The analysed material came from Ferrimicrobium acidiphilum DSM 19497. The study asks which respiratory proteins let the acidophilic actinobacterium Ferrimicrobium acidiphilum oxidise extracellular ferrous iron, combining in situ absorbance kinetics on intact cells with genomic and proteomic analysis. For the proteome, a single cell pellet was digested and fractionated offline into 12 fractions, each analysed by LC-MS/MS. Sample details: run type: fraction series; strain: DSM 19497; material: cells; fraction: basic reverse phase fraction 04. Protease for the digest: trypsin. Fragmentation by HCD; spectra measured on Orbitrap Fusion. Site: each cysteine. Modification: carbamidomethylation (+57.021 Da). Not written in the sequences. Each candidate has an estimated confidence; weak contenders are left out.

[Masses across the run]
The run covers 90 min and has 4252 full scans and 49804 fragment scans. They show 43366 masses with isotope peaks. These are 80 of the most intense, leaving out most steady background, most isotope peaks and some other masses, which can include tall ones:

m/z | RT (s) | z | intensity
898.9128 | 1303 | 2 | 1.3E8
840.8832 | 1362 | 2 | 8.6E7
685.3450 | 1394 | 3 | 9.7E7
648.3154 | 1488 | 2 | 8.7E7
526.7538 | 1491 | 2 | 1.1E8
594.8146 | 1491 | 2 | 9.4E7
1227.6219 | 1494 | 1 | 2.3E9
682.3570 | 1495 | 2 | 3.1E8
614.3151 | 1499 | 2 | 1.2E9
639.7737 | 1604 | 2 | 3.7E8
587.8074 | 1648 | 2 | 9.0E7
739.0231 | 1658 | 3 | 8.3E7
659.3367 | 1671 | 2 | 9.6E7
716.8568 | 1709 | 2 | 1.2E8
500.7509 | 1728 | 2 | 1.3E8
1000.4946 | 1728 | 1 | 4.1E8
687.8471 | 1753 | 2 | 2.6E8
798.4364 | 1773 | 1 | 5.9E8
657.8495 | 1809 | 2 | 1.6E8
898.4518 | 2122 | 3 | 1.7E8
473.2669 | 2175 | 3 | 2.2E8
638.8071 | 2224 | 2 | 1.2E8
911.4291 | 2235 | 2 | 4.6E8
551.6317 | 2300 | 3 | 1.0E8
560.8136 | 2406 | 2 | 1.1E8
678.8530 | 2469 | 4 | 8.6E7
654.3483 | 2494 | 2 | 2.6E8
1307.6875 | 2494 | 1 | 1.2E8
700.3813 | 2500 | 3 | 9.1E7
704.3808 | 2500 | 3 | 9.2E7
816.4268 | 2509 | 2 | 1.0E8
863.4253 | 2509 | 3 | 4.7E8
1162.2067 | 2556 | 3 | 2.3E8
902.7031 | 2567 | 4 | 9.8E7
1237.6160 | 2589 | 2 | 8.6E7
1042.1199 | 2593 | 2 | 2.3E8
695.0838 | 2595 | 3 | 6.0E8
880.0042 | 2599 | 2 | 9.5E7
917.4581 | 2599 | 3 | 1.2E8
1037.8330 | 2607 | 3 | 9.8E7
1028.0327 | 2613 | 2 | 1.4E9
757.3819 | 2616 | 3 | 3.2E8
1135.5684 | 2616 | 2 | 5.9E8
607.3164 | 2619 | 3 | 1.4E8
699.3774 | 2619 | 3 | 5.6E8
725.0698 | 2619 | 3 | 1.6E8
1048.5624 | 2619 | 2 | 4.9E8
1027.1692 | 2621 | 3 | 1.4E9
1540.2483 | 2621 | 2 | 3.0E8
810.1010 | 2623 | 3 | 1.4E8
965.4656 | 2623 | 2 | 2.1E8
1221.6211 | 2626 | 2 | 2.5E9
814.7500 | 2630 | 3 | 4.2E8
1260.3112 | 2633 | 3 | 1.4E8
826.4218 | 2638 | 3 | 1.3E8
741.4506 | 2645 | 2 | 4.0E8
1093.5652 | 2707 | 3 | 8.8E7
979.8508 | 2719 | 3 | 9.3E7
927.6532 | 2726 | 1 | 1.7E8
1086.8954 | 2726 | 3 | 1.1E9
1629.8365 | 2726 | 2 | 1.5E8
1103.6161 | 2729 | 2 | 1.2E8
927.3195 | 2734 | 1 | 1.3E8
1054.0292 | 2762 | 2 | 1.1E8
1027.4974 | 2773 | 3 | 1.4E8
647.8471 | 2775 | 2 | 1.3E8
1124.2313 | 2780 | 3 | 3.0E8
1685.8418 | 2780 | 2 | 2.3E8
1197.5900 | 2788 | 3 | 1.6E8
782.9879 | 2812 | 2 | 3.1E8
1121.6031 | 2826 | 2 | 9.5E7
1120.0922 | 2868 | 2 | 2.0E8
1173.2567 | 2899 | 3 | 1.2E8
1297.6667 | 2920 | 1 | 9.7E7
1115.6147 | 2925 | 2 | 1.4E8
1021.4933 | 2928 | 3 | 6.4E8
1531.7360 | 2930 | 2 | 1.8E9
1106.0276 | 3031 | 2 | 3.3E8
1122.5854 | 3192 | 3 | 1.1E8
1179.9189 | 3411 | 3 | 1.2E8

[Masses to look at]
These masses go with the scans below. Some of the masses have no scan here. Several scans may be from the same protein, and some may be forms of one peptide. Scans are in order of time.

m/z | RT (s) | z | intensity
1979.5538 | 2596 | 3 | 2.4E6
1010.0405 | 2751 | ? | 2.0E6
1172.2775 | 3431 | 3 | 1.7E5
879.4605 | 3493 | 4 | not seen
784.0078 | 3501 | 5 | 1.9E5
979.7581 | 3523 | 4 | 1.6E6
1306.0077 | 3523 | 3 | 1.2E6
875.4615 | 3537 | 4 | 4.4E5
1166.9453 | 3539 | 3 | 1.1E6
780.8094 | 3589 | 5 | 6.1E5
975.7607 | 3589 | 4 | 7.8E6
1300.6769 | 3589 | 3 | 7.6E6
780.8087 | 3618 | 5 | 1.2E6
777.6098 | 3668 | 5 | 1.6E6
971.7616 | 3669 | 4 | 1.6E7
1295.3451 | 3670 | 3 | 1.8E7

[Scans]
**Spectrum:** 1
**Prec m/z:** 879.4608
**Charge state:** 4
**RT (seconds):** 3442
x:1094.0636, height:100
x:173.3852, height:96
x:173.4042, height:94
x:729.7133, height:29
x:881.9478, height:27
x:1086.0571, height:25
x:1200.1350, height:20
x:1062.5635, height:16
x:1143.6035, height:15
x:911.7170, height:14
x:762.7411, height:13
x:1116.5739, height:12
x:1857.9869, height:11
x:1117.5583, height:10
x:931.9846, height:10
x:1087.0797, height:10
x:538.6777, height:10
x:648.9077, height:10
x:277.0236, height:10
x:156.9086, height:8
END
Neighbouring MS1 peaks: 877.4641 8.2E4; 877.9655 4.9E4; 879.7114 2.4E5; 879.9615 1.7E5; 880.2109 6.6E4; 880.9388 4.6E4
Possible identities:
1. GLSIADEVTMVIVPDLVTAATRPDGTIDLAM[Oxidation]WK - 0.45
2. GLSIADEVTMVIVPDLVTAATRPDGTIDLAMW[Oxidation]K - 0.10
3. none of these - 0.45
The peaks do not settle the modification site.
Source protein: Phage tail sheath protein (FEAC_28460, A0A0D8FR14), if the peptide is right
Matched peaks, assuming the first:
- y20(3+), 729.7133
- y21(3+), 762.7411
- y16(2+), 881.9478
- y20(2+), 1094.0636
- b11, 1116.5739
- y21(2+), 1143.6035
- y22(2+), 1200.1350

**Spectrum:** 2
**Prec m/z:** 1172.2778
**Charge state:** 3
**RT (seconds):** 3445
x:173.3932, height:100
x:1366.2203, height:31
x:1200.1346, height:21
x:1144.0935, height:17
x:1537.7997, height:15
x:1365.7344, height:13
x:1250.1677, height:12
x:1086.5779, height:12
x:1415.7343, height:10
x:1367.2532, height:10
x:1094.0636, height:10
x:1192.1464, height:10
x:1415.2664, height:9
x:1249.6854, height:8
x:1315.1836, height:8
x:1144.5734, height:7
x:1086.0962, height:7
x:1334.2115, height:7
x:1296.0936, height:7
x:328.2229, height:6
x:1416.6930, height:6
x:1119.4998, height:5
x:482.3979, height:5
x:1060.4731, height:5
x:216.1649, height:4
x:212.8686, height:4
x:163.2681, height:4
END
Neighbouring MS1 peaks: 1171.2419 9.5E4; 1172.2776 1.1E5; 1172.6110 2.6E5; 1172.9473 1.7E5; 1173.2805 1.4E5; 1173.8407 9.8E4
Possible identities:
1. GLSIADEVTMVIVPDLVTAATRPDGTIDLAM[Oxidation]WK - 0.45
2. GLSIADEVTMVIVPDLVTAATRPDGTIDLAMW[Oxidation]K - 0.10
3. none of these - 0.45
The peaks do not settle the modification site.
Source protein: Phage tail sheath protein (FEAC_28460, A0A0D8FR14), if the peptide is right
Matched peaks, assuming the first:
- y30(3+), 1086.5779
- y20(2+), 1094.0636
- y22(2+), 1200.1346
- y23(2+), 1249.6854
- y24(2+), 1315.1836
- y25(2+), 1365.7344
- y26(2+), 1415.2664

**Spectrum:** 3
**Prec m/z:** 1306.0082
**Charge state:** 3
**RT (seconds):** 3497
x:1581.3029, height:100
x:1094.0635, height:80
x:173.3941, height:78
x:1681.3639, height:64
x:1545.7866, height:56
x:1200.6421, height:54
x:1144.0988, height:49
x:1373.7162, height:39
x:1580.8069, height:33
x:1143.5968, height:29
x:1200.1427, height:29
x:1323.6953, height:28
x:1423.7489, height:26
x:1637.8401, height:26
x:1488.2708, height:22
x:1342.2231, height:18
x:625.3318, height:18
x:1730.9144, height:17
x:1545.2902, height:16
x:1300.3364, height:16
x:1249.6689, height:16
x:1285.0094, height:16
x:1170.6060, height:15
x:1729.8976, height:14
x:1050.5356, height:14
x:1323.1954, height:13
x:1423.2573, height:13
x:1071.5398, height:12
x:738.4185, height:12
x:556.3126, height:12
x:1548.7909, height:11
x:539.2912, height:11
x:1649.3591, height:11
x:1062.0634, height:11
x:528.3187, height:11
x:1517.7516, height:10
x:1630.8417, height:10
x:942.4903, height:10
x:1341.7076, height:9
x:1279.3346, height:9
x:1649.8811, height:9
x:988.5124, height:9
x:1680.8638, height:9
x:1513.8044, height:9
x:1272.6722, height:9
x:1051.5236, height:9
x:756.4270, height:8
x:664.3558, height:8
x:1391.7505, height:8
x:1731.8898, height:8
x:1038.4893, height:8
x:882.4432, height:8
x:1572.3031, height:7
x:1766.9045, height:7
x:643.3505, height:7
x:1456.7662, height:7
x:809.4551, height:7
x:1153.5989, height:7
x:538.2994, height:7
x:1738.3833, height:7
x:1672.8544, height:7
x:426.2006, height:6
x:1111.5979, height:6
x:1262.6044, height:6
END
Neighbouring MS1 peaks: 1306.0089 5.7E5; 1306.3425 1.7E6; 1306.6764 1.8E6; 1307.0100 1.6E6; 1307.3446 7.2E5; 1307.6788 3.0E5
Possible identities:
1. TGINGLSIADEVTM[Oxidation]VIVPDLVTAATRPDGTIDLAM[Oxidation]WK - 0.90
Source protein: Phage tail sheath protein (FEAC_28460, A0A0D8FR14)
Matched peaks:
- b5-NH3, 426.2006
- a6, 528.3187
- b6-H2O, 538.2994
- b6-NH3, 539.2912
- b6, 556.3126
- b7-H2O, 625.3318
- b7, 643.3505
- y5, 664.3558
- b8-H2O, 738.4185
- b8, 756.4270
- b9-H2O, 809.4551
- b10, 942.4903
- y9, 1050.5356
- y20-CH4SO(2+), 1062.0634
- b11, 1071.5398
- y20(2+), 1094.0635
- y21-CH4SO(2+), 1111.5979
- y21(2+), 1143.5968
- y21(2+) iso1, 1144.0988
- b12, 1170.6060
- y22(2+), 1200.1427
- y22(2+) iso1, 1200.6421
- y23(2+), 1249.6689
- y11, 1262.6044
- precursor-NH3(3+), 1300.3364
- y24(2+), 1323.1954
- y24(2+) iso1, 1323.6953
- y25(2+), 1373.7162
- y26(2+), 1423.2573
- y26(2+) iso1, 1423.7489
- b15, 1517.7516
- y28(2+), 1545.2902
- y28(2+) iso1, 1545.7866
- y29-NH3(2+), 1572.3031
- y29(2+), 1580.8069
- y29(2+) iso1, 1581.3029
- b16, 1630.8417
- y31(2+), 1680.8638
- b17, 1729.8976
- b17 iso1, 1730.9144

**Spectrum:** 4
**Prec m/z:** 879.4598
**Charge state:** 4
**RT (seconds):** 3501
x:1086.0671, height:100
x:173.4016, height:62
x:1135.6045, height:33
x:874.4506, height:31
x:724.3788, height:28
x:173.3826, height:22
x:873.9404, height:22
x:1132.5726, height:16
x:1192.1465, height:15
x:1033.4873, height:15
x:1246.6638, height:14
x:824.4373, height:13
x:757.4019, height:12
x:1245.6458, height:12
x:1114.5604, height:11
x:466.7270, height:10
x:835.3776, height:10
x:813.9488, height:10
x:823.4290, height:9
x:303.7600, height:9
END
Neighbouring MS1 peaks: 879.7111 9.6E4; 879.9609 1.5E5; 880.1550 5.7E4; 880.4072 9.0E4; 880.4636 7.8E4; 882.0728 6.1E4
Possible identities:
1. GLSIADEVTM[Oxidation]VIVPDLVTAATRPDGTIDLAMWK - 0.60
2. none of these - 0.40
Source protein: Phage tail sheath protein (FEAC_28460, A0A0D8FR14), if the peptide is right
Matched peaks:
- y20(3+), 724.3788
- y21(3+), 757.4019
- y15(2+), 823.4290
- y16(2+), 873.9404
- b10, 1033.4873
- y20(2+), 1086.0671
- b11-H2O, 1114.5604
- b11, 1132.5726
- y21(2+), 1135.6045
- y22(2+), 1192.1465
- b12, 1245.6458

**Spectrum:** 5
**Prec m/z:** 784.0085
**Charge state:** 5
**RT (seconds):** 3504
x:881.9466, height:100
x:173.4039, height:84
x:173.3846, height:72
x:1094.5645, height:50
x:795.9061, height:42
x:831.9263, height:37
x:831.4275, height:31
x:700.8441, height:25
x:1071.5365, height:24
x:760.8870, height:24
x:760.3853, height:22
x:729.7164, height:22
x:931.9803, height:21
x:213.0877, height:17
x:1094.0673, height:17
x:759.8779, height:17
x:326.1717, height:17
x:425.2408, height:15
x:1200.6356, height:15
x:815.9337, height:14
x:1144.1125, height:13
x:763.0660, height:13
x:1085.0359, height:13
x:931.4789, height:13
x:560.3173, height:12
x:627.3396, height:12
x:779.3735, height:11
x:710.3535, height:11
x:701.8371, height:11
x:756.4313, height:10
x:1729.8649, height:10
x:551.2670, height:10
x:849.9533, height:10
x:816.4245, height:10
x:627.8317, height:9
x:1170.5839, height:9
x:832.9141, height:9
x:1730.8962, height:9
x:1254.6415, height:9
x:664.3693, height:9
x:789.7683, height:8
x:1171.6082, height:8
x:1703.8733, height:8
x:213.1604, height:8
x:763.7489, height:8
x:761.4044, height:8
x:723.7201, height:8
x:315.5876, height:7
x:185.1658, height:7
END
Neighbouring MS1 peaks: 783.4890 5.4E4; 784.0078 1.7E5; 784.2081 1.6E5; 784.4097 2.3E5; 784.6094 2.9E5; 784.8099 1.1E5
Same neutral mass as scan 3, in a different charge state and at about the same time. Recurring here: scan 3's b8, b11 and y20(2+).
Possible identities:
1. TGINGLSIADEVTM[Oxidation]VIVPDLVTAATRPDGTIDLAM[Oxidation]WK - 0.90
Source protein: Phage tail sheath protein (FEAC_28460, A0A0D8FR14)
Matched peaks:
- int. PDL, 326.1717
- int. IVPD, 425.2408
- y4, 551.2670
- y12-H2O(2+), 700.8441
- y20(3+), 729.7164
- b8, 756.4313
- y13(2+), 760.3853
- y13(2+) iso1, 760.8870
- y6, 779.3735
- y14(2+), 795.9061
- y15(2+), 831.4275
- y15(2+) iso1, 831.9263
- y16-CH4SO(2+), 849.9533
- y16(2+), 881.9466
- y17(2+), 931.4789
- y17(2+) iso1, 931.9803
- b11, 1071.5365
- y20(2+), 1094.0673
- b13-NH3, 1254.6415

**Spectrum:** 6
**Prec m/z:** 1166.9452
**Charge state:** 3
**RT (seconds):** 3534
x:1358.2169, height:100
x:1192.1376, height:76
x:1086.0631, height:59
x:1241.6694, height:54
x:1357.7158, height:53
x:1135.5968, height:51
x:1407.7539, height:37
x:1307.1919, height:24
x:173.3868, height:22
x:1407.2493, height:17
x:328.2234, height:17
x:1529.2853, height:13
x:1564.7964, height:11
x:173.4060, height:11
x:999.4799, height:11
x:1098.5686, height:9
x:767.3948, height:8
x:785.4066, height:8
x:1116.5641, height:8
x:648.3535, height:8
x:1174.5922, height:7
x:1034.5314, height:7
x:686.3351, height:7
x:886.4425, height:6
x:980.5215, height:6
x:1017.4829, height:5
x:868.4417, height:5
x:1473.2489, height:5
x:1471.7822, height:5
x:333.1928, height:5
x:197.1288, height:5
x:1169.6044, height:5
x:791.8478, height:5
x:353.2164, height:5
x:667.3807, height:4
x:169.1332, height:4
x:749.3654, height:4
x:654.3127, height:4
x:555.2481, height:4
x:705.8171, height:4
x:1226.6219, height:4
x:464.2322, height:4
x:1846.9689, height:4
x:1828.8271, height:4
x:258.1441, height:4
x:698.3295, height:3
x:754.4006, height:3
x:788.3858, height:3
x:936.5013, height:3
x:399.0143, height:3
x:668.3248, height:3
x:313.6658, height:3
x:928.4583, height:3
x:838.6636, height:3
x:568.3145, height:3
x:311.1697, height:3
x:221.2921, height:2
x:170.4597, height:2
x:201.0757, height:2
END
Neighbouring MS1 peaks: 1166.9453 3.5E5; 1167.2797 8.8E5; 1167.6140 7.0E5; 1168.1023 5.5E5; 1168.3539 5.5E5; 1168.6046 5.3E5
Possible identities:
1. GLSIADEVTMVIVPDLVTAATRPDGTIDLAMWK - 0.90
Source protein: Phage tail sheath protein (FEAC_28460, A0A0D8FR14)
Matched peaks:
- int. VP-CO, 169.1332
- int. VP, 197.1288
- b3, 258.1441
- y2, 333.1928
- b4-H2O, 353.2164
- y3, 464.2322
- y5, 648.3535
- b7-H2O, 668.3248
- b7, 686.3351
- b8-H2O, 767.3948
- b8, 785.4066
- b9-H2O, 868.4417
- b9, 886.4425
- b10-H2O, 999.4799
- b10, 1017.4829
- y9, 1034.5314
- y20(2+), 1086.0631
- b11, 1116.5641
- y21(2+), 1135.5968
- y22(2+), 1192.1376
- y23(2+), 1241.6694
- y24(2+), 1307.1919
- y25(2+), 1357.7158
- y25(2+) iso1, 1358.2169
- y26(2+), 1407.2493
- b14-H2O, 1407.7539
- y27(2+), 1471.7822
- y28(2+), 1529.2853
- y29(2+), 1564.7964

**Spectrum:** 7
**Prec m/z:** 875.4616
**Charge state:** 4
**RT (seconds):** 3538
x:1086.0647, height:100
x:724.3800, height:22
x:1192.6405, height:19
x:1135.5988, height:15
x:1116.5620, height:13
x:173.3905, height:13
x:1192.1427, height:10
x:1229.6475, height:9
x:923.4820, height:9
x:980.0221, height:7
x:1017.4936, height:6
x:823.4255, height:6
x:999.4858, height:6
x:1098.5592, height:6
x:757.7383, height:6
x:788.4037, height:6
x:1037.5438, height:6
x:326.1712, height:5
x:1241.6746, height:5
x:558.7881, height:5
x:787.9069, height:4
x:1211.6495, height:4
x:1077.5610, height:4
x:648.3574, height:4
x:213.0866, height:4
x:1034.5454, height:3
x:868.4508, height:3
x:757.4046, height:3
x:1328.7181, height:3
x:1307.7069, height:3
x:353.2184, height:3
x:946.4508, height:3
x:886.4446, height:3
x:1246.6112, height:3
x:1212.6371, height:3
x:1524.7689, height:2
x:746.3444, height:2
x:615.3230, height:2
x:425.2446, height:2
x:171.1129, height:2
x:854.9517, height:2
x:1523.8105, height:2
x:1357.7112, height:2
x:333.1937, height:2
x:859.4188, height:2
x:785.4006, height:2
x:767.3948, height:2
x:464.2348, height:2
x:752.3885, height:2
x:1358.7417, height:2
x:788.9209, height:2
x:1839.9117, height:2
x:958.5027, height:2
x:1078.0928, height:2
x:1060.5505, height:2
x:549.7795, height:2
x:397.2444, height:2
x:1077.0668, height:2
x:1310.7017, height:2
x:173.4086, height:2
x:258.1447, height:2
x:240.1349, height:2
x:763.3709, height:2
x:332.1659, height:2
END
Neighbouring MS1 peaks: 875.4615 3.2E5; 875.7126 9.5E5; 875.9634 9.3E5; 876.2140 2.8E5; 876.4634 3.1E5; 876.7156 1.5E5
The same neutral mass as scan 6, at another charge and at about the same time. The peaks in common include that scan's y3, y5, y9, y20(2+), y21(2+), y22(2+), y23(2+) and y25(2+).
Possible identities:
1. GLSIADEVTMVIVPDLVTAATRPDGTIDLAMWK - 0.99
Source protein: Phage tail sheath protein (FEAC_28460, A0A0D8FR14)
Matched peaks:
- b2, 171.1129
- int. PD, 213.0866
- b3-H2O, 240.1349
- b3, 258.1447
- int. PDL, 326.1712
- int. VTM, 332.1659
- y2, 333.1937
- b4-H2O, 353.2184
- y3, 464.2348
- y5, 648.3574
- y20(3+), 724.3800
- y6-NH3, 746.3444
- y13(2+), 752.3885
- y21(3+), 757.4046
- y21(3+) iso1, 757.7383
- y6, 763.3709
- b8-H2O, 767.3948
- b8, 785.4006
- y14(2+), 787.9069
- y14(2+) iso1, 788.4037
- y15(2+), 823.4255
- b9-H2O, 868.4508
- b9, 886.4446
- y17(2+), 923.4820
- y18(2+), 980.0221
- b10-H2O, 999.4858
- b10, 1017.4936
- y9, 1034.5454
- y19(2+), 1037.5438
- y20-H2O(2+), 1077.0668
- y20-NH3(2+), 1077.5610
- y20(2+), 1086.0647
- b11-H2O, 1098.5592
- b11, 1116.5620
- y21(2+), 1135.5988
- y22(2+), 1192.1427
- y22(2+) iso1, 1192.6405
- b12-H2O, 1211.6495
- b12, 1229.6475
- y23(2+), 1241.6746
- y11, 1246.6112
- b13-H2O, 1310.7017
- b13, 1328.7181
- y25(2+), 1357.7112

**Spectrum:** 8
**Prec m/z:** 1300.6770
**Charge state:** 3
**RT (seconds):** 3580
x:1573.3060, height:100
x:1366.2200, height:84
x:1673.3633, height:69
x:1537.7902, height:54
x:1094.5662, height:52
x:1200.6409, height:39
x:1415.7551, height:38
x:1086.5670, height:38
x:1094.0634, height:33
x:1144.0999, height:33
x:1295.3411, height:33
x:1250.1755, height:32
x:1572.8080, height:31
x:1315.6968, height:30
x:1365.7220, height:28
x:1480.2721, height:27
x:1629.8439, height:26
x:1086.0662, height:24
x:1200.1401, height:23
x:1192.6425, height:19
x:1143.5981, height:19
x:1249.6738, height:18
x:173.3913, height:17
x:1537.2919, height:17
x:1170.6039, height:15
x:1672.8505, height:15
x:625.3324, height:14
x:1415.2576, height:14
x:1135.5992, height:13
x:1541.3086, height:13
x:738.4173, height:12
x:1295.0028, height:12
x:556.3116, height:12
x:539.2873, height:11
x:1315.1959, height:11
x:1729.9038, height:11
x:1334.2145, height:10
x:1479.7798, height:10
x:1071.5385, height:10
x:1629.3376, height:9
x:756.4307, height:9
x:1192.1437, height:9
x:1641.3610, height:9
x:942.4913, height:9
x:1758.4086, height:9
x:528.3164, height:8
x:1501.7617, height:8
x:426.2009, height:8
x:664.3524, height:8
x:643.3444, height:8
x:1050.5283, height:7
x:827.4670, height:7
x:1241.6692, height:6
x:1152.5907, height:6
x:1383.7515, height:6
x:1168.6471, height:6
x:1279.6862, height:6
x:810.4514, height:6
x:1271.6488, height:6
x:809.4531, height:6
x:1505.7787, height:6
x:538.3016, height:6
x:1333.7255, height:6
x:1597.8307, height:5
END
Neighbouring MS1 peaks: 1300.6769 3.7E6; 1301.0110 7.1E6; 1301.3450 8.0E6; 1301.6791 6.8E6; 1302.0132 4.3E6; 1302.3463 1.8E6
Against scan 3, the neutral mass is about 15.99 Da lighter. The peaks in common include that scan's b11, b12, y5, y9, y20(2+), y21(2+), y22(2+) and y23(2+). Moved by the same mass, divided by the ion's charge: that scan's b15 to 1501.7617, y24(2+) to 1315.1959, y25(2+) to 1365.7220, y26(2+) to 1415.2576, y28(2+) to 1537.2919.
Possible identities:
1. TGINGLSIADEVTMVIVPDLVTAATRPDGTIDLAM[Oxidation]WK - 0.90
Source protein: Phage tail sheath protein (FEAC_28460, A0A0D8FR14)
Matched peaks:
- b5-NH3, 426.2009
- a6, 528.3164
- b6-H2O, 538.3016
- b6-NH3, 539.2873
- b6, 556.3116
- b7-H2O, 625.3324
- b7, 643.3444
- y5, 664.3524
- b8-H2O, 738.4173
- b8, 756.4307
- b9-H2O, 809.4531
- b9-H2O iso1, 810.4514
- b9, 827.4670
- b10, 942.4913
- y9, 1050.5283
- b11, 1071.5385
- y20(2+), 1094.0634
- y20(2+) iso1, 1094.5662
- y21(2+), 1143.5981
- y21(2+) iso1, 1144.0999
- b12-H2O, 1152.5907
- b12, 1170.6039
- y22(2+), 1200.1401
- y22(2+) iso1, 1200.6409
- y23(2+), 1249.6738
- y23(2+) iso1, 1250.1755
- b13, 1271.6488
- precursor-NH3(3+), 1295.0028
- precursor-NH3(3+) iso1, 1295.3411
- y24(2+), 1315.1959
- y24(2+) iso1, 1315.6968
- y25-CH4SO(2+), 1333.7255
- y25(2+), 1365.7220
- y25(2+) iso1, 1366.2200
- y26(2+), 1415.2576
- y26(2+) iso1, 1415.7551
- y27(2+), 1479.7798
- y27(2+) iso1, 1480.2721
- b15, 1501.7617
- y28(2+), 1537.2919
- y28(2+) iso1, 1537.7902
- y29(2+), 1572.8080
- y29(2+) iso1, 1573.3060
- b16-NH3, 1597.8307
- y30(2+), 1629.3376
- y30(2+) iso1, 1629.8439
- y31(2+), 1672.8505

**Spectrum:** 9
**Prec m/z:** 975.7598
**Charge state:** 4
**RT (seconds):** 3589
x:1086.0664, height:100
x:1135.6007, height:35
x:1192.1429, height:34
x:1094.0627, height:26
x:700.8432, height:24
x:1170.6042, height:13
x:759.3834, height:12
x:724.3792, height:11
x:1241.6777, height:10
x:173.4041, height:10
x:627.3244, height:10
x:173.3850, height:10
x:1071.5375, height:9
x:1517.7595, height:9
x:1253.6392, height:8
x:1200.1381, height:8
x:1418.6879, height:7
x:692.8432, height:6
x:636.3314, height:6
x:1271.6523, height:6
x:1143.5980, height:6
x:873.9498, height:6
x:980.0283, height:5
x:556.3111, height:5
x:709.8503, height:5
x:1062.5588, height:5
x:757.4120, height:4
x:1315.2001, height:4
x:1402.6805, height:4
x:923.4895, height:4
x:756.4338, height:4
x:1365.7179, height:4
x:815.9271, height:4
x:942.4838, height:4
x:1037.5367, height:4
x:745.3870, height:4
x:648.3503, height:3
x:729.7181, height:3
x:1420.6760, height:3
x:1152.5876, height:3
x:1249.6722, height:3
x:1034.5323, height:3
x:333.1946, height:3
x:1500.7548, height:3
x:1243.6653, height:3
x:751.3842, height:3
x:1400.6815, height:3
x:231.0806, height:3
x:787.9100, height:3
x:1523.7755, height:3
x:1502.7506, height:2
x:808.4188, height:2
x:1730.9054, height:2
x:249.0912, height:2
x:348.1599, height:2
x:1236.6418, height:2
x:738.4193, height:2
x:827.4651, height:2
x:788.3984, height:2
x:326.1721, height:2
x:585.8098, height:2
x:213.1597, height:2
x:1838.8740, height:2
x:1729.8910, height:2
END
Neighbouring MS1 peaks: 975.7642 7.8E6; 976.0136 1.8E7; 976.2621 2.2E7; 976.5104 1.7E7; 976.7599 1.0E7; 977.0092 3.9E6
Same neutral mass as scan 8, in a different charge state and at about the same time. A modification may sit on another residue here, which would move the fragments between the two sites. Shared peaks include scan 8's b6, b8, b9, b11, b12, b13, y24(2+) and y25(2+).
Possible identities:
1. TGINGLSIADEVTM[Oxidation]VIVPDLVTAATRPDGTIDLAMWK - 0.99
Source protein: Phage tail sheath protein (FEAC_28460, A0A0D8FR14)
Matched peaks:
- int. VI, 213.1597
- int. TM[Oxidation]-H2O, 231.0806
- int. TM[Oxidation], 249.0912
- int. PDL, 326.1721
- y2, 333.1946
- int. VTM[Oxidation], 348.1599
- b6, 556.3111
- y5, 648.3503
- y20(3+), 724.3792
- b8-H2O, 738.4193
- b8, 756.4338
- y14(2+), 787.9100
- b9, 827.4651
- y16(2+), 873.9498
- y17(2+), 923.4895
- y18(2+), 980.0283
- y9, 1034.5323
- y19(2+), 1037.5367
- b11, 1071.5375
- y20(2+), 1086.0664
- y21(2+), 1135.6007
- b12-H2O, 1152.5876
- b12, 1170.6042
- y22(2+), 1192.1429
- y23(2+), 1241.6777
- a13, 1243.6653
- b13-H2O, 1253.6392
- b13, 1271.6523
- y24(2+), 1315.2001
- y25(2+), 1365.7179
- b14-H2O, 1400.6815
- b14, 1418.6879
- b15, 1517.7595

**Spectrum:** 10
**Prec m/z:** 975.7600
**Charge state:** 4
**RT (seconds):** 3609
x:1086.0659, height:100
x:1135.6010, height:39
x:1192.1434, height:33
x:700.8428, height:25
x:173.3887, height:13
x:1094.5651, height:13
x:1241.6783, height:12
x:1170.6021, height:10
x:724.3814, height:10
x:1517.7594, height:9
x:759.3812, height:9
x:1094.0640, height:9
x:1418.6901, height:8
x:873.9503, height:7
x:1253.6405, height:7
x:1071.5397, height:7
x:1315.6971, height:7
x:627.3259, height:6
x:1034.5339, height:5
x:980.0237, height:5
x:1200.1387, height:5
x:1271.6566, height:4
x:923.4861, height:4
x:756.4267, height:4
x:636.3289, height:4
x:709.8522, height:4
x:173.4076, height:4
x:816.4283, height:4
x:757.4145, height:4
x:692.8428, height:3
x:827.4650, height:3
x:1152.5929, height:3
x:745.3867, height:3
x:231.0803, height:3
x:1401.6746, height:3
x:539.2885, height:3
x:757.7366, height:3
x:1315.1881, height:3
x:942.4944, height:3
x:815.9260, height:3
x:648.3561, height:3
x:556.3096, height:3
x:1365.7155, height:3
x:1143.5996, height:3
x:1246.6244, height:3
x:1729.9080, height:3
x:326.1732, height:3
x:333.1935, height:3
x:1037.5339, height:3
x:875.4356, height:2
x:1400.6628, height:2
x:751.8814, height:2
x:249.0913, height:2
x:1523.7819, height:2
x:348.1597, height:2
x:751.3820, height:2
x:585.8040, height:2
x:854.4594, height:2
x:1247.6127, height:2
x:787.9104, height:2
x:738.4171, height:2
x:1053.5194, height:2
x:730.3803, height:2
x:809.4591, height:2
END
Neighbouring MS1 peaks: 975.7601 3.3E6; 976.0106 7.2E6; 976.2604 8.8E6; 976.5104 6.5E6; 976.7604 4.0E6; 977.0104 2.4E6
The same precursor as scan 9 and at about the same time. Shared peaks include that scan's y19(2+), y20(2+), y20(3+), y21(2+), y22(2+), y23(2+), y24(2+) and y25(2+).
Possible identities:
1. TGINGLSIADEVTM[Oxidation]VIVPDLVTAATRPDGTIDLAMWK - 0.99
Source protein: Phage tail sheath protein (FEAC_28460, A0A0D8FR14)
Matched peaks:
- int. TM[Oxidation]-H2O, 231.0803
- int. TM[Oxidation], 249.0913
- int. PDL, 326.1732
- y2, 333.1935
- int. VTM[Oxidation], 348.1597
- b6-NH3, 539.2885
- b6, 556.3096
- y5, 648.3561
- y20(3+), 724.3814
- b8-H2O, 738.4171
- b8, 756.4267
- y14(2+), 787.9104
- b9-H2O, 809.4591
- b9, 827.4650
- y16(2+), 873.9503
- y17(2+), 923.4861
- b10, 942.4944
- y18(2+), 980.0237
- y9, 1034.5339
- y19(2+), 1037.5339
- b11-H2O, 1053.5194
- b11, 1071.5397
- y20(2+), 1086.0659
- y21(2+), 1135.6010
- b12-H2O, 1152.5929
- b12, 1170.6021
- y22(2+), 1192.1434
- y23(2+), 1241.6783
- y11, 1246.6244
- b13-H2O, 1253.6405
- b13, 1271.6566
- y24(2+), 1315.1881
- y24(2+) iso1, 1315.6971
- y25(2+), 1365.7155
- b14-H2O, 1400.6628
- b14-NH3, 1401.6746
- b14, 1418.6901
- b15, 1517.7594
- b17, 1729.9080

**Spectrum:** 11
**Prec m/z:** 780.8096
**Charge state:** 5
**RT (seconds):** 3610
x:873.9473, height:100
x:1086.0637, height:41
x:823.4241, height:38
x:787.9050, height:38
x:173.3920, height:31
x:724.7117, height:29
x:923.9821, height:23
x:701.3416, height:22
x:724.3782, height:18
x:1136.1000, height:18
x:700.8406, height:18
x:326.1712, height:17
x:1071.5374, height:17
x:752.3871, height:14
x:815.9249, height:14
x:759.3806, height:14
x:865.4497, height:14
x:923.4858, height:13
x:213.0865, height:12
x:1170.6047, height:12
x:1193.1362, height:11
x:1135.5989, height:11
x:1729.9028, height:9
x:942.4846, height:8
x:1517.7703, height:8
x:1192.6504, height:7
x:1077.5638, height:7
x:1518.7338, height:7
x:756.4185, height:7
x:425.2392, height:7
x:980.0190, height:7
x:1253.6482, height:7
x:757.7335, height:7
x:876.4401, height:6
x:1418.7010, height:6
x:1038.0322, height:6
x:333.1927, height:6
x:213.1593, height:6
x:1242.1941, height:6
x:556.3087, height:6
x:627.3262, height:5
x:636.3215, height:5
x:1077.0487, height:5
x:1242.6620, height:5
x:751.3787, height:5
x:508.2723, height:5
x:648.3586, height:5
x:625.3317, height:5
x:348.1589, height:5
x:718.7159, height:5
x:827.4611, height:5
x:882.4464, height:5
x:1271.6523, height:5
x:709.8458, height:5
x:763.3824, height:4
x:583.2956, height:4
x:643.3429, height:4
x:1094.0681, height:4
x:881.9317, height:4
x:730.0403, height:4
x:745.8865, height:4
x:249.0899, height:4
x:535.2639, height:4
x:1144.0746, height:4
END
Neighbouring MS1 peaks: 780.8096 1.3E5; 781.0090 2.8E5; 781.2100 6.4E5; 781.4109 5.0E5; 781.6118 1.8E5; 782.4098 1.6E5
The same neutral mass as scan 10, at another charge and at about the same time. Recurring here: scan 10's y5, y14(2+), y16(2+), y17(2+), y18(2+), y20(2+), y20(3+) and y21(2+).
Possible identities:
1. TGINGLSIADEVTM[Oxidation]VIVPDLVTAATRPDGTIDLAMWK - 0.99
Source protein: Phage tail sheath protein (FEAC_28460, A0A0D8FR14)
Matched peaks:
- int. PD, 213.0865
- int. VI, 213.1593
- int. TM[Oxidation], 249.0899
- int. PDL, 326.1712
- y2, 333.1927
- int. VTM[Oxidation], 348.1589
- int. IVPD, 425.2392
- y4, 535.2639
- b6, 556.3087
- b7-H2O, 625.3317
- b7, 643.3429
- y5, 648.3586
- y20(3+), 724.3782
- y20(3+) iso1, 724.7117
- y13(2+), 752.3871
- b8, 756.4185
- y6, 763.3824
- y14(2+), 787.9050
- y15(2+), 823.4241
- b9, 827.4611
- y16(2+), 873.9473
- y17(2+), 923.4858
- y17(2+) iso1, 923.9821
- b10, 942.4846
- y18(2+), 980.0190
- b11, 1071.5374
- y20-H2O(2+), 1077.0487
- y20-NH3(2+), 1077.5638
- y20(2+), 1086.0637
- y21(2+), 1135.5989
- y21(2+) iso1, 1136.1000
- b12, 1170.6047
- b13-H2O, 1253.6482
- b13, 1271.6523
- b14, 1418.7010
- b15, 1517.7703
- b17, 1729.9028

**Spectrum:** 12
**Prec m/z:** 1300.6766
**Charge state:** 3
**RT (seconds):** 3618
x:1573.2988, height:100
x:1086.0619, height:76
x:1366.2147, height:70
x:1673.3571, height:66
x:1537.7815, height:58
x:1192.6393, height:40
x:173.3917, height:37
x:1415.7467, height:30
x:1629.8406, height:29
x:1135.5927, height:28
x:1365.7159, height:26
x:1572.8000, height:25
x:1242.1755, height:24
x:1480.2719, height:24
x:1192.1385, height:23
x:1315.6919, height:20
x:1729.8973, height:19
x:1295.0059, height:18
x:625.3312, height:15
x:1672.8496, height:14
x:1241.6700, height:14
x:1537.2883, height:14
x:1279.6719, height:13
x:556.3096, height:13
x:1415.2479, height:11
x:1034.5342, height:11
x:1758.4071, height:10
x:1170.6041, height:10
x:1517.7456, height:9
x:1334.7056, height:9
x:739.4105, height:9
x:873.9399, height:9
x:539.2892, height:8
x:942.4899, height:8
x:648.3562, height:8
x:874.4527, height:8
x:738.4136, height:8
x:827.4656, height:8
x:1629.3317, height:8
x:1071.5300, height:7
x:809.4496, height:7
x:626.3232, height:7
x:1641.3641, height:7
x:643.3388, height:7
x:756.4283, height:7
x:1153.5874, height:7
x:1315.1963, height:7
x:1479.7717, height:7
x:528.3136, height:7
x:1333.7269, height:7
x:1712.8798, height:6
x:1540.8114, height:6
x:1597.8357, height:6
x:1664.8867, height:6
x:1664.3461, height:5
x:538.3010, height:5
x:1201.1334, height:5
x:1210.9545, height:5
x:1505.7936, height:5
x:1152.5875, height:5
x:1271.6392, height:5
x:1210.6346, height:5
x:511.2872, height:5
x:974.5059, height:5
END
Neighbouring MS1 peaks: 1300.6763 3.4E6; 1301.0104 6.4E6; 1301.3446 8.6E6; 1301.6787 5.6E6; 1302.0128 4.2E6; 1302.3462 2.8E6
The same precursor as scan 8. A modification may sit on another residue here, which would move the fragments between the two sites. Shared peaks include that scan's y24(2+), y25(2+), y26(2+), y27(2+), y28(2+), y29(2+), y30(2+) and y31(2+).
Possible identities:
1. TGINGLSIADEVTM[Oxidation]VIVPDLVTAATRPDGTIDLAMWK - 0.90
Source protein: Phage tail sheath protein (FEAC_28460, A0A0D8FR14)
Matched peaks:
- a6, 528.3136
- b6-H2O, 538.3010
- b6-NH3, 539.2892
- b6, 556.3096
- b7-H2O, 625.3312
- b7-NH3, 626.3232
- b7, 643.3388
- y5, 648.3562
- b8-H2O, 738.4136
- b8-NH3, 739.4105
- b8, 756.4283
- b9-H2O, 809.4496
- b9, 827.4656
- y16(2+), 873.9399
- b10, 942.4899
- y9, 1034.5342
- b11, 1071.5300
- y20(2+), 1086.0619
- y21(2+), 1135.5927
- b12-H2O, 1152.5875
- b12-NH3, 1153.5874
- b12, 1170.6041
- y22(2+), 1192.1385
- y22(2+) iso1, 1192.6393
- y23(2+), 1241.6700
- y23(2+) iso1, 1242.1755
- b13, 1271.6392
- precursor-NH3(3+), 1295.0059
- y24(2+), 1315.1963
- y24(2+) iso1, 1315.6919
- y25(2+), 1365.7159
- y25(2+) iso1, 1366.2147
- y26(2+), 1415.2479
- y26(2+) iso1, 1415.7467
- y27(2+), 1479.7717
- b15, 1517.7456
- y28(2+), 1537.2883
- y29-CH4SO(2+), 1540.8114
- y29(2+), 1572.8000
- y30(2+), 1629.3317
- y31-NH3(2+), 1664.3461
- y31(2+), 1672.8496
- b17-NH3, 1712.8798
- b17, 1729.8973

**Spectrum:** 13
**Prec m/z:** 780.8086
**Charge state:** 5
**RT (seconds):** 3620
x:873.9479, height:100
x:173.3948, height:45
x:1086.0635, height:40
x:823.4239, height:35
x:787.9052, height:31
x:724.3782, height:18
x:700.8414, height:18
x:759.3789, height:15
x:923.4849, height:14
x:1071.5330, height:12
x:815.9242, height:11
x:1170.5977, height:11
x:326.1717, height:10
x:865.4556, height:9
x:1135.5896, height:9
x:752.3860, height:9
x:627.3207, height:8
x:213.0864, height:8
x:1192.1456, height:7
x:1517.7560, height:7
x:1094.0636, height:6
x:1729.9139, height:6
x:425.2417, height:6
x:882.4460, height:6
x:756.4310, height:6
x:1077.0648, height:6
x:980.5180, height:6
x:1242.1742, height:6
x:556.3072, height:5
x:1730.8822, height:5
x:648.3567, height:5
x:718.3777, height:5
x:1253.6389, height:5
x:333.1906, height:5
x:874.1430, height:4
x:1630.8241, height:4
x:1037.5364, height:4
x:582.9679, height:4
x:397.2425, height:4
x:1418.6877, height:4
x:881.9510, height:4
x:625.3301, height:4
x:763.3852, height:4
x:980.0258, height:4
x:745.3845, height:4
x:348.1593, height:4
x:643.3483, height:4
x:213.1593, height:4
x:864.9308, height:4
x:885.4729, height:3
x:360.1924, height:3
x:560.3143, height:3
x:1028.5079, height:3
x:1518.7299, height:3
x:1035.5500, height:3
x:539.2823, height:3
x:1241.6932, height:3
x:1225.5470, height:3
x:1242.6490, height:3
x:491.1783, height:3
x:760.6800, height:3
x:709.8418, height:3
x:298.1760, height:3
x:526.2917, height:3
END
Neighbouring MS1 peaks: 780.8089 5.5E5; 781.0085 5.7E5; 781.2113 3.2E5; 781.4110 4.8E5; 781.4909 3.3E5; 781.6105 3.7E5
Same neutral mass as scan 12, at another charge and at about the same time. Recurring here: scan 12's b12, b15, b17, y5, y16(2+), y20(2+), y21(2+) and y22(2+).
Possible identities:
1. TGINGLSIADEVTM[Oxidation]VIVPDLVTAATRPDGTIDLAMWK - 0.99
Source protein: Phage tail sheath protein (FEAC_28460, A0A0D8FR14)
Matched peaks:
- int. PD, 213.0864
- int. VI, 213.1593
- int. PDL, 326.1717
- y2, 333.1906
- int. VTM[Oxidation], 348.1593
- int. IVPD, 425.2417
- int. PDLVT, 526.2917
- b6-NH3, 539.2823
- b6, 556.3072
- y16(3+), 582.9679
- b7-H2O, 625.3301
- b7, 643.3483
- y5, 648.3567
- y20(3+), 724.3782
- y13(2+), 752.3860
- b8, 756.4310
- y6, 763.3852
- y14(2+), 787.9052
- y15(2+), 823.4239
- y16-H2O(2+), 864.9308
- y16(2+), 873.9479
- y17(2+), 923.4849
- y18(2+), 980.0258
- y19(2+), 1037.5364
- b11, 1071.5330
- y20-H2O(2+), 1077.0648
- y20(2+), 1086.0635
- y21(2+), 1135.5896
- b12, 1170.5977
- y22(2+), 1192.1456
- b13-H2O, 1253.6389
- b14, 1418.6877
- b15, 1517.7560
- b16, 1630.8241
- b17, 1729.9139

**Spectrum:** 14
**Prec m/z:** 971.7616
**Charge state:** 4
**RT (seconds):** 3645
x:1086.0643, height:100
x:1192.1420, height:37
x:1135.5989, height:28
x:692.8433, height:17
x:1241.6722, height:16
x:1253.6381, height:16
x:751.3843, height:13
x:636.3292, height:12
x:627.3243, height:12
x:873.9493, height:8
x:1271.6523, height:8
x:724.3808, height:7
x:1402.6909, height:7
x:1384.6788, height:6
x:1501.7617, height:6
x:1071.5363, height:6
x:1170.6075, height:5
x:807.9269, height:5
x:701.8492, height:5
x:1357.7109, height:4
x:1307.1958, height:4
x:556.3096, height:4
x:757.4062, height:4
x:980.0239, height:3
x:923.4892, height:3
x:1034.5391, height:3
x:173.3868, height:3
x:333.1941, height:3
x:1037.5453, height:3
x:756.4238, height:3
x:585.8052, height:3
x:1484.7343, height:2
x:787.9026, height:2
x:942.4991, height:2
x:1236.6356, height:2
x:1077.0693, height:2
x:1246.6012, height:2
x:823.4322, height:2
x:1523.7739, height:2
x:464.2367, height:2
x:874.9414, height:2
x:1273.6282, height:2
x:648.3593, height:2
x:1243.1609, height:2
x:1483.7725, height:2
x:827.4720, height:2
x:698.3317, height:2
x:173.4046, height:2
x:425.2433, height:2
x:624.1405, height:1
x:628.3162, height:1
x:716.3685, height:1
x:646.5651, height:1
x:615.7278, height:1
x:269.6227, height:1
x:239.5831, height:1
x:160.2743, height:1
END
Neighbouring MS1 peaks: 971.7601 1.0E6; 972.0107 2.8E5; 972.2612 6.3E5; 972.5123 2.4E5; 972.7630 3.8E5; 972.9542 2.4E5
Compared with scan 13, the neutral mass is about 15.99 Da lighter. Shared peaks include scan 13's y16(2+), y17(2+), y18(2+), y19(2+), y20(2+), y20(3+), y21(2+) and y22(2+). Moved by the same mass: scan 13's b14 to 1402.6909, b15 to 1501.7617.
Possible identities:
1. TGINGLSIADEVTMVIVPDLVTAATRPDGTIDLAMWK - 0.99
Source protein: Phage tail sheath protein (FEAC_28460, A0A0D8FR14)
Matched peaks:
- y2, 333.1941
- int. IVPD, 425.2433
- y3, 464.2367
- b6, 556.3096
- y5, 648.3593
- y20(3+), 724.3808
- b8, 756.4238
- y21(3+), 757.4062
- y14(2+), 787.9026
- y15(2+), 823.4322
- b9, 827.4720
- y16(2+), 873.9493
- y17(2+), 923.4892
- b10, 942.4991
- y18(2+), 980.0239
- y9, 1034.5391
- y19(2+), 1037.5453
- b11, 1071.5363
- y20-H2O(2+), 1077.0693
- y20(2+), 1086.0643
- y21(2+), 1135.5989
- b12, 1170.6075
- y22(2+), 1192.1420
- y23(2+), 1241.6722
- y11, 1246.6012
- b13-H2O, 1253.6381
- b13, 1271.6523
- y24(2+), 1307.1958
- y25(2+), 1357.7109
- b14-H2O, 1384.6788
- b14, 1402.6909
- b15-H2O, 1483.7725
- b15-NH3, 1484.7343
- b15, 1501.7617

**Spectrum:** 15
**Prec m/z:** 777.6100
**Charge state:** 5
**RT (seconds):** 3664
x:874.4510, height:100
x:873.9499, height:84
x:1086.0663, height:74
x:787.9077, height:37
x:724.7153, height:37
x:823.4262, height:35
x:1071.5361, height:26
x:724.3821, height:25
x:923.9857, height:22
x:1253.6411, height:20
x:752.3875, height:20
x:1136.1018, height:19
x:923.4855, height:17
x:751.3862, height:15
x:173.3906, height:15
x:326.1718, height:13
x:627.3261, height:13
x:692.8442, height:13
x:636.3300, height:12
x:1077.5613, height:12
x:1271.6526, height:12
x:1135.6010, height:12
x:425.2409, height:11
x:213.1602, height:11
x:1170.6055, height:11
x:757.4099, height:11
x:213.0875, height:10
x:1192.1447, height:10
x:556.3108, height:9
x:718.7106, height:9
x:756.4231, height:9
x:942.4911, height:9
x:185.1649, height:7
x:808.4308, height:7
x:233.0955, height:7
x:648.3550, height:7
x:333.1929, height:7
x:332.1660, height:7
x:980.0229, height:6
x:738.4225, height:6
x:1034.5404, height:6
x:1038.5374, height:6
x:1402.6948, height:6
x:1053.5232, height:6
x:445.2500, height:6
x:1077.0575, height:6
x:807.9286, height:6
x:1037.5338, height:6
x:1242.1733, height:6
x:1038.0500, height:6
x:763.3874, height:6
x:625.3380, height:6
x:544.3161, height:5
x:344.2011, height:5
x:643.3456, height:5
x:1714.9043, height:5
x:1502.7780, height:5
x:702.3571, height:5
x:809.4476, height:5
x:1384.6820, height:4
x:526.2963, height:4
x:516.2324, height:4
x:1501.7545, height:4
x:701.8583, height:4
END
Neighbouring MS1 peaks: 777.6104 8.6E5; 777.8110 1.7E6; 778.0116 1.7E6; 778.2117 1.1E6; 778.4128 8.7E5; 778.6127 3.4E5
Same neutral mass as scan 14, at another charge and at about the same time. The peaks in common include scan 14's y17(2+), y18(2+), y19(2+), y20(2+), y20(3+), y21(2+), y21(3+) and y22(2+).
Possible identities:
1. TGINGLSIADEVTMVIVPDLVTAATRPDGTIDLAMWK - 0.99
Source protein: Phage tail sheath protein (FEAC_28460, A0A0D8FR14)
Matched peaks:
- int. VI-CO, 185.1649
- int. PD, 213.0875
- int. VI, 213.1602
- int. TM, 233.0955
- int. PDL, 326.1718
- int. VTM, 332.1660
- y2, 333.1929
- int. MVI, 344.2011
- int. IVPD, 425.2409
- int. TMVI, 445.2500
- b6, 556.3108
- b7-H2O, 625.3380
- b7, 643.3456
- y5, 648.3550
- y12(2+), 701.8583
- y12(2+) iso1, 702.3571
- y20(3+), 724.3821
- y20(3+) iso1, 724.7153
- b8-H2O, 738.4225
- y13(2+), 752.3875
- b8, 756.4231
- y21(3+), 757.4099
- y6, 763.3874
- y14(2+), 787.9077
- b9-H2O, 809.4476
- y15(2+), 823.4262
- y16(2+), 873.9499
- y16(2+) iso1, 874.4510
- y17(2+), 923.4855
- y17(2+) iso1, 923.9857
- b10, 942.4911
- y18(2+), 980.0229
- y9, 1034.5404
- y19(2+), 1037.5338
- b11-H2O, 1053.5232
- b11, 1071.5361
- y20-H2O(2+), 1077.0575
- y20-NH3(2+), 1077.5613
- y20(2+), 1086.0663
- y21(2+), 1135.6010
- y21(2+) iso1, 1136.1018
- b12, 1170.6055
- y22(2+), 1192.1447
- b13-H2O, 1253.6411
- b13, 1271.6526
- b14-H2O, 1384.6820
- b14, 1402.6948
- b15, 1501.7545

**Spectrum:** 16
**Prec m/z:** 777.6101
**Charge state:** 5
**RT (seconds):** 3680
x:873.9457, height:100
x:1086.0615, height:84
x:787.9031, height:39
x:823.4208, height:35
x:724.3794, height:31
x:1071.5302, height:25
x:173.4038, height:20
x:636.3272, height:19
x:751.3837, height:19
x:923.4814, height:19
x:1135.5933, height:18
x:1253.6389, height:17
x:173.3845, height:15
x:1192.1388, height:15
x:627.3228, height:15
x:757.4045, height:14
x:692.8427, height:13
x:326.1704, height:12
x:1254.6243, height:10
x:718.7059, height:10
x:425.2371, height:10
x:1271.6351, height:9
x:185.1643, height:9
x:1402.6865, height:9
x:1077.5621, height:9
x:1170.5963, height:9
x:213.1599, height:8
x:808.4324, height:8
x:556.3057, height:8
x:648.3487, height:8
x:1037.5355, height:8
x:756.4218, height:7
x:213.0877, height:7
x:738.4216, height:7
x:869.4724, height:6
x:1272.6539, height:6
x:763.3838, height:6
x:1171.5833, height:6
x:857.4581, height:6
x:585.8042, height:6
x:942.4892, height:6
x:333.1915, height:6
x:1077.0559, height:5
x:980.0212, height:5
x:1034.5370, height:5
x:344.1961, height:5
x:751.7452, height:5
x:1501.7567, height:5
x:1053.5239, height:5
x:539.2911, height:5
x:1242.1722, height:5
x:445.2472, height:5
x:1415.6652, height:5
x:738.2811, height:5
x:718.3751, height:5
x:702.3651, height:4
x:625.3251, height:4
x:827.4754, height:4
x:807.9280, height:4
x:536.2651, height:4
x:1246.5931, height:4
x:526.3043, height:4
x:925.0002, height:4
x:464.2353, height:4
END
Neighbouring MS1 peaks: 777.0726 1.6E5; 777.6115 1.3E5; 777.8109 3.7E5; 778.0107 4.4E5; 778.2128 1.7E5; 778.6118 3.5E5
The same precursor as scan 15 and at about the same time. Shared peaks include scan 15's y17(2+), y18(2+), y19(2+), y20(2+), y20(3+), y21(2+), y21(3+) and y22(2+).
Possible identities:
1. TGINGLSIADEVTMVIVPDLVTAATRPDGTIDLAMWK - 0.99
Source protein: Phage tail sheath protein (FEAC_28460, A0A0D8FR14)
Matched peaks:
- int. VI-CO, 185.1643
- int. PD, 213.0877
- int. VI, 213.1599
- int. PDL, 326.1704
- y2, 333.1915
- int. IVPD, 425.2371
- int. TMVI, 445.2472
- y3, 464.2353
- b6, 556.3057
- b7-H2O, 625.3251
- y5, 648.3487
- y20(3+), 724.3794
- b8-H2O, 738.4216
- b8, 756.4218
- y21(3+), 757.4045
- y6, 763.3838
- y14(2+), 787.9031
- y15(2+), 823.4208
- y16(2+), 873.9457
- y17(2+), 923.4814
- b10, 942.4892
- y18(2+), 980.0212
- y9, 1034.5370
- y19(2+), 1037.5355
- b11-H2O, 1053.5239
- b11, 1071.5302
- y20-H2O(2+), 1077.0559
- y20-NH3(2+), 1077.5621
- y20(2+), 1086.0615
- y21(2+), 1135.5933
- b12, 1170.5963
- y22(2+), 1192.1388
- b13-H2O, 1253.6389
- b13-NH3, 1254.6243
- b13, 1271.6351
- b14, 1402.6865
- b15, 1501.7567

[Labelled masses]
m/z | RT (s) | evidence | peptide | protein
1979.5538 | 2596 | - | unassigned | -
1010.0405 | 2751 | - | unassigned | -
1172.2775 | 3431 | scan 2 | GLSIADEVTMVIVPDLVTAATRPDGTIDLAM[Oxidation]WK (only a guess) | Phage tail sheath protein (A0A0D8FR14), if the peptide is right
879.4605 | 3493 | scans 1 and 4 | GLSIADEVTM[Oxidation]VIVPDLVTAATRPDGTIDLAMWK (uncertain) | Phage tail sheath protein (A0A0D8FR14), if the peptide is right
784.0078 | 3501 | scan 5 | TGINGLSIADEVTM[Oxidation]VIVPDLVTAATRPDGTIDLAM[Oxidation]WK | Phage tail sheath protein (A0A0D8FR14)
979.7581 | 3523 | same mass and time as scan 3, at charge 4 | TGINGLSIADEVTM[Oxidation]VIVPDLVTAATRPDGTIDLAM[Oxidation]WK | Phage tail sheath protein (A0A0D8FR14)
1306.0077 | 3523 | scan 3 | TGINGLSIADEVTM[Oxidation]VIVPDLVTAATRPDGTIDLAM[Oxidation]WK | Phage tail sheath protein (A0A0D8FR14)
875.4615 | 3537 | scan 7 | GLSIADEVTMVIVPDLVTAATRPDGTIDLAMWK | Phage tail sheath protein (A0A0D8FR14)
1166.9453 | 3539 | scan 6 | GLSIADEVTMVIVPDLVTAATRPDGTIDLAMWK | Phage tail sheath protein (A0A0D8FR14)
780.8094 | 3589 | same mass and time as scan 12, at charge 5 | TGINGLSIADEVTM[Oxidation]VIVPDLVTAATRPDGTIDLAMWK | Phage tail sheath protein (A0A0D8FR14)
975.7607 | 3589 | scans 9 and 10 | TGINGLSIADEVTM[Oxidation]VIVPDLVTAATRPDGTIDLAMWK | Phage tail sheath protein (A0A0D8FR14)
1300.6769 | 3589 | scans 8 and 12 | TGINGLSIADEVTM[Oxidation]VIVPDLVTAATRPDGTIDLAMWK | Phage tail sheath protein (A0A0D8FR14)
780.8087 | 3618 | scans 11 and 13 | TGINGLSIADEVTM[Oxidation]VIVPDLVTAATRPDGTIDLAMWK | Phage tail sheath protein (A0A0D8FR14)
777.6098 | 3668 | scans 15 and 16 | TGINGLSIADEVTMVIVPDLVTAATRPDGTIDLAMWK | Phage tail sheath protein (A0A0D8FR14)
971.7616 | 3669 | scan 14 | TGINGLSIADEVTMVIVPDLVTAATRPDGTIDLAMWK | Phage tail sheath protein (A0A0D8FR14)
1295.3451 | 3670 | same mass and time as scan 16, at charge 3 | TGINGLSIADEVTMVIVPDLVTAATRPDGTIDLAMWK | Phage tail sheath protein (A0A0D8FR14)

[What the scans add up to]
- Scans 3, 5, 6, 7, 8, 9, 10, 11, 12, 13, 14, 15 and 16: 2 peptides of Phage tail sheath protein (FEAC_28460, A0A0D8FR14). These scans cover residues 232-268 of its 521 residues. Scans 1, 2 and 4 may belong here too.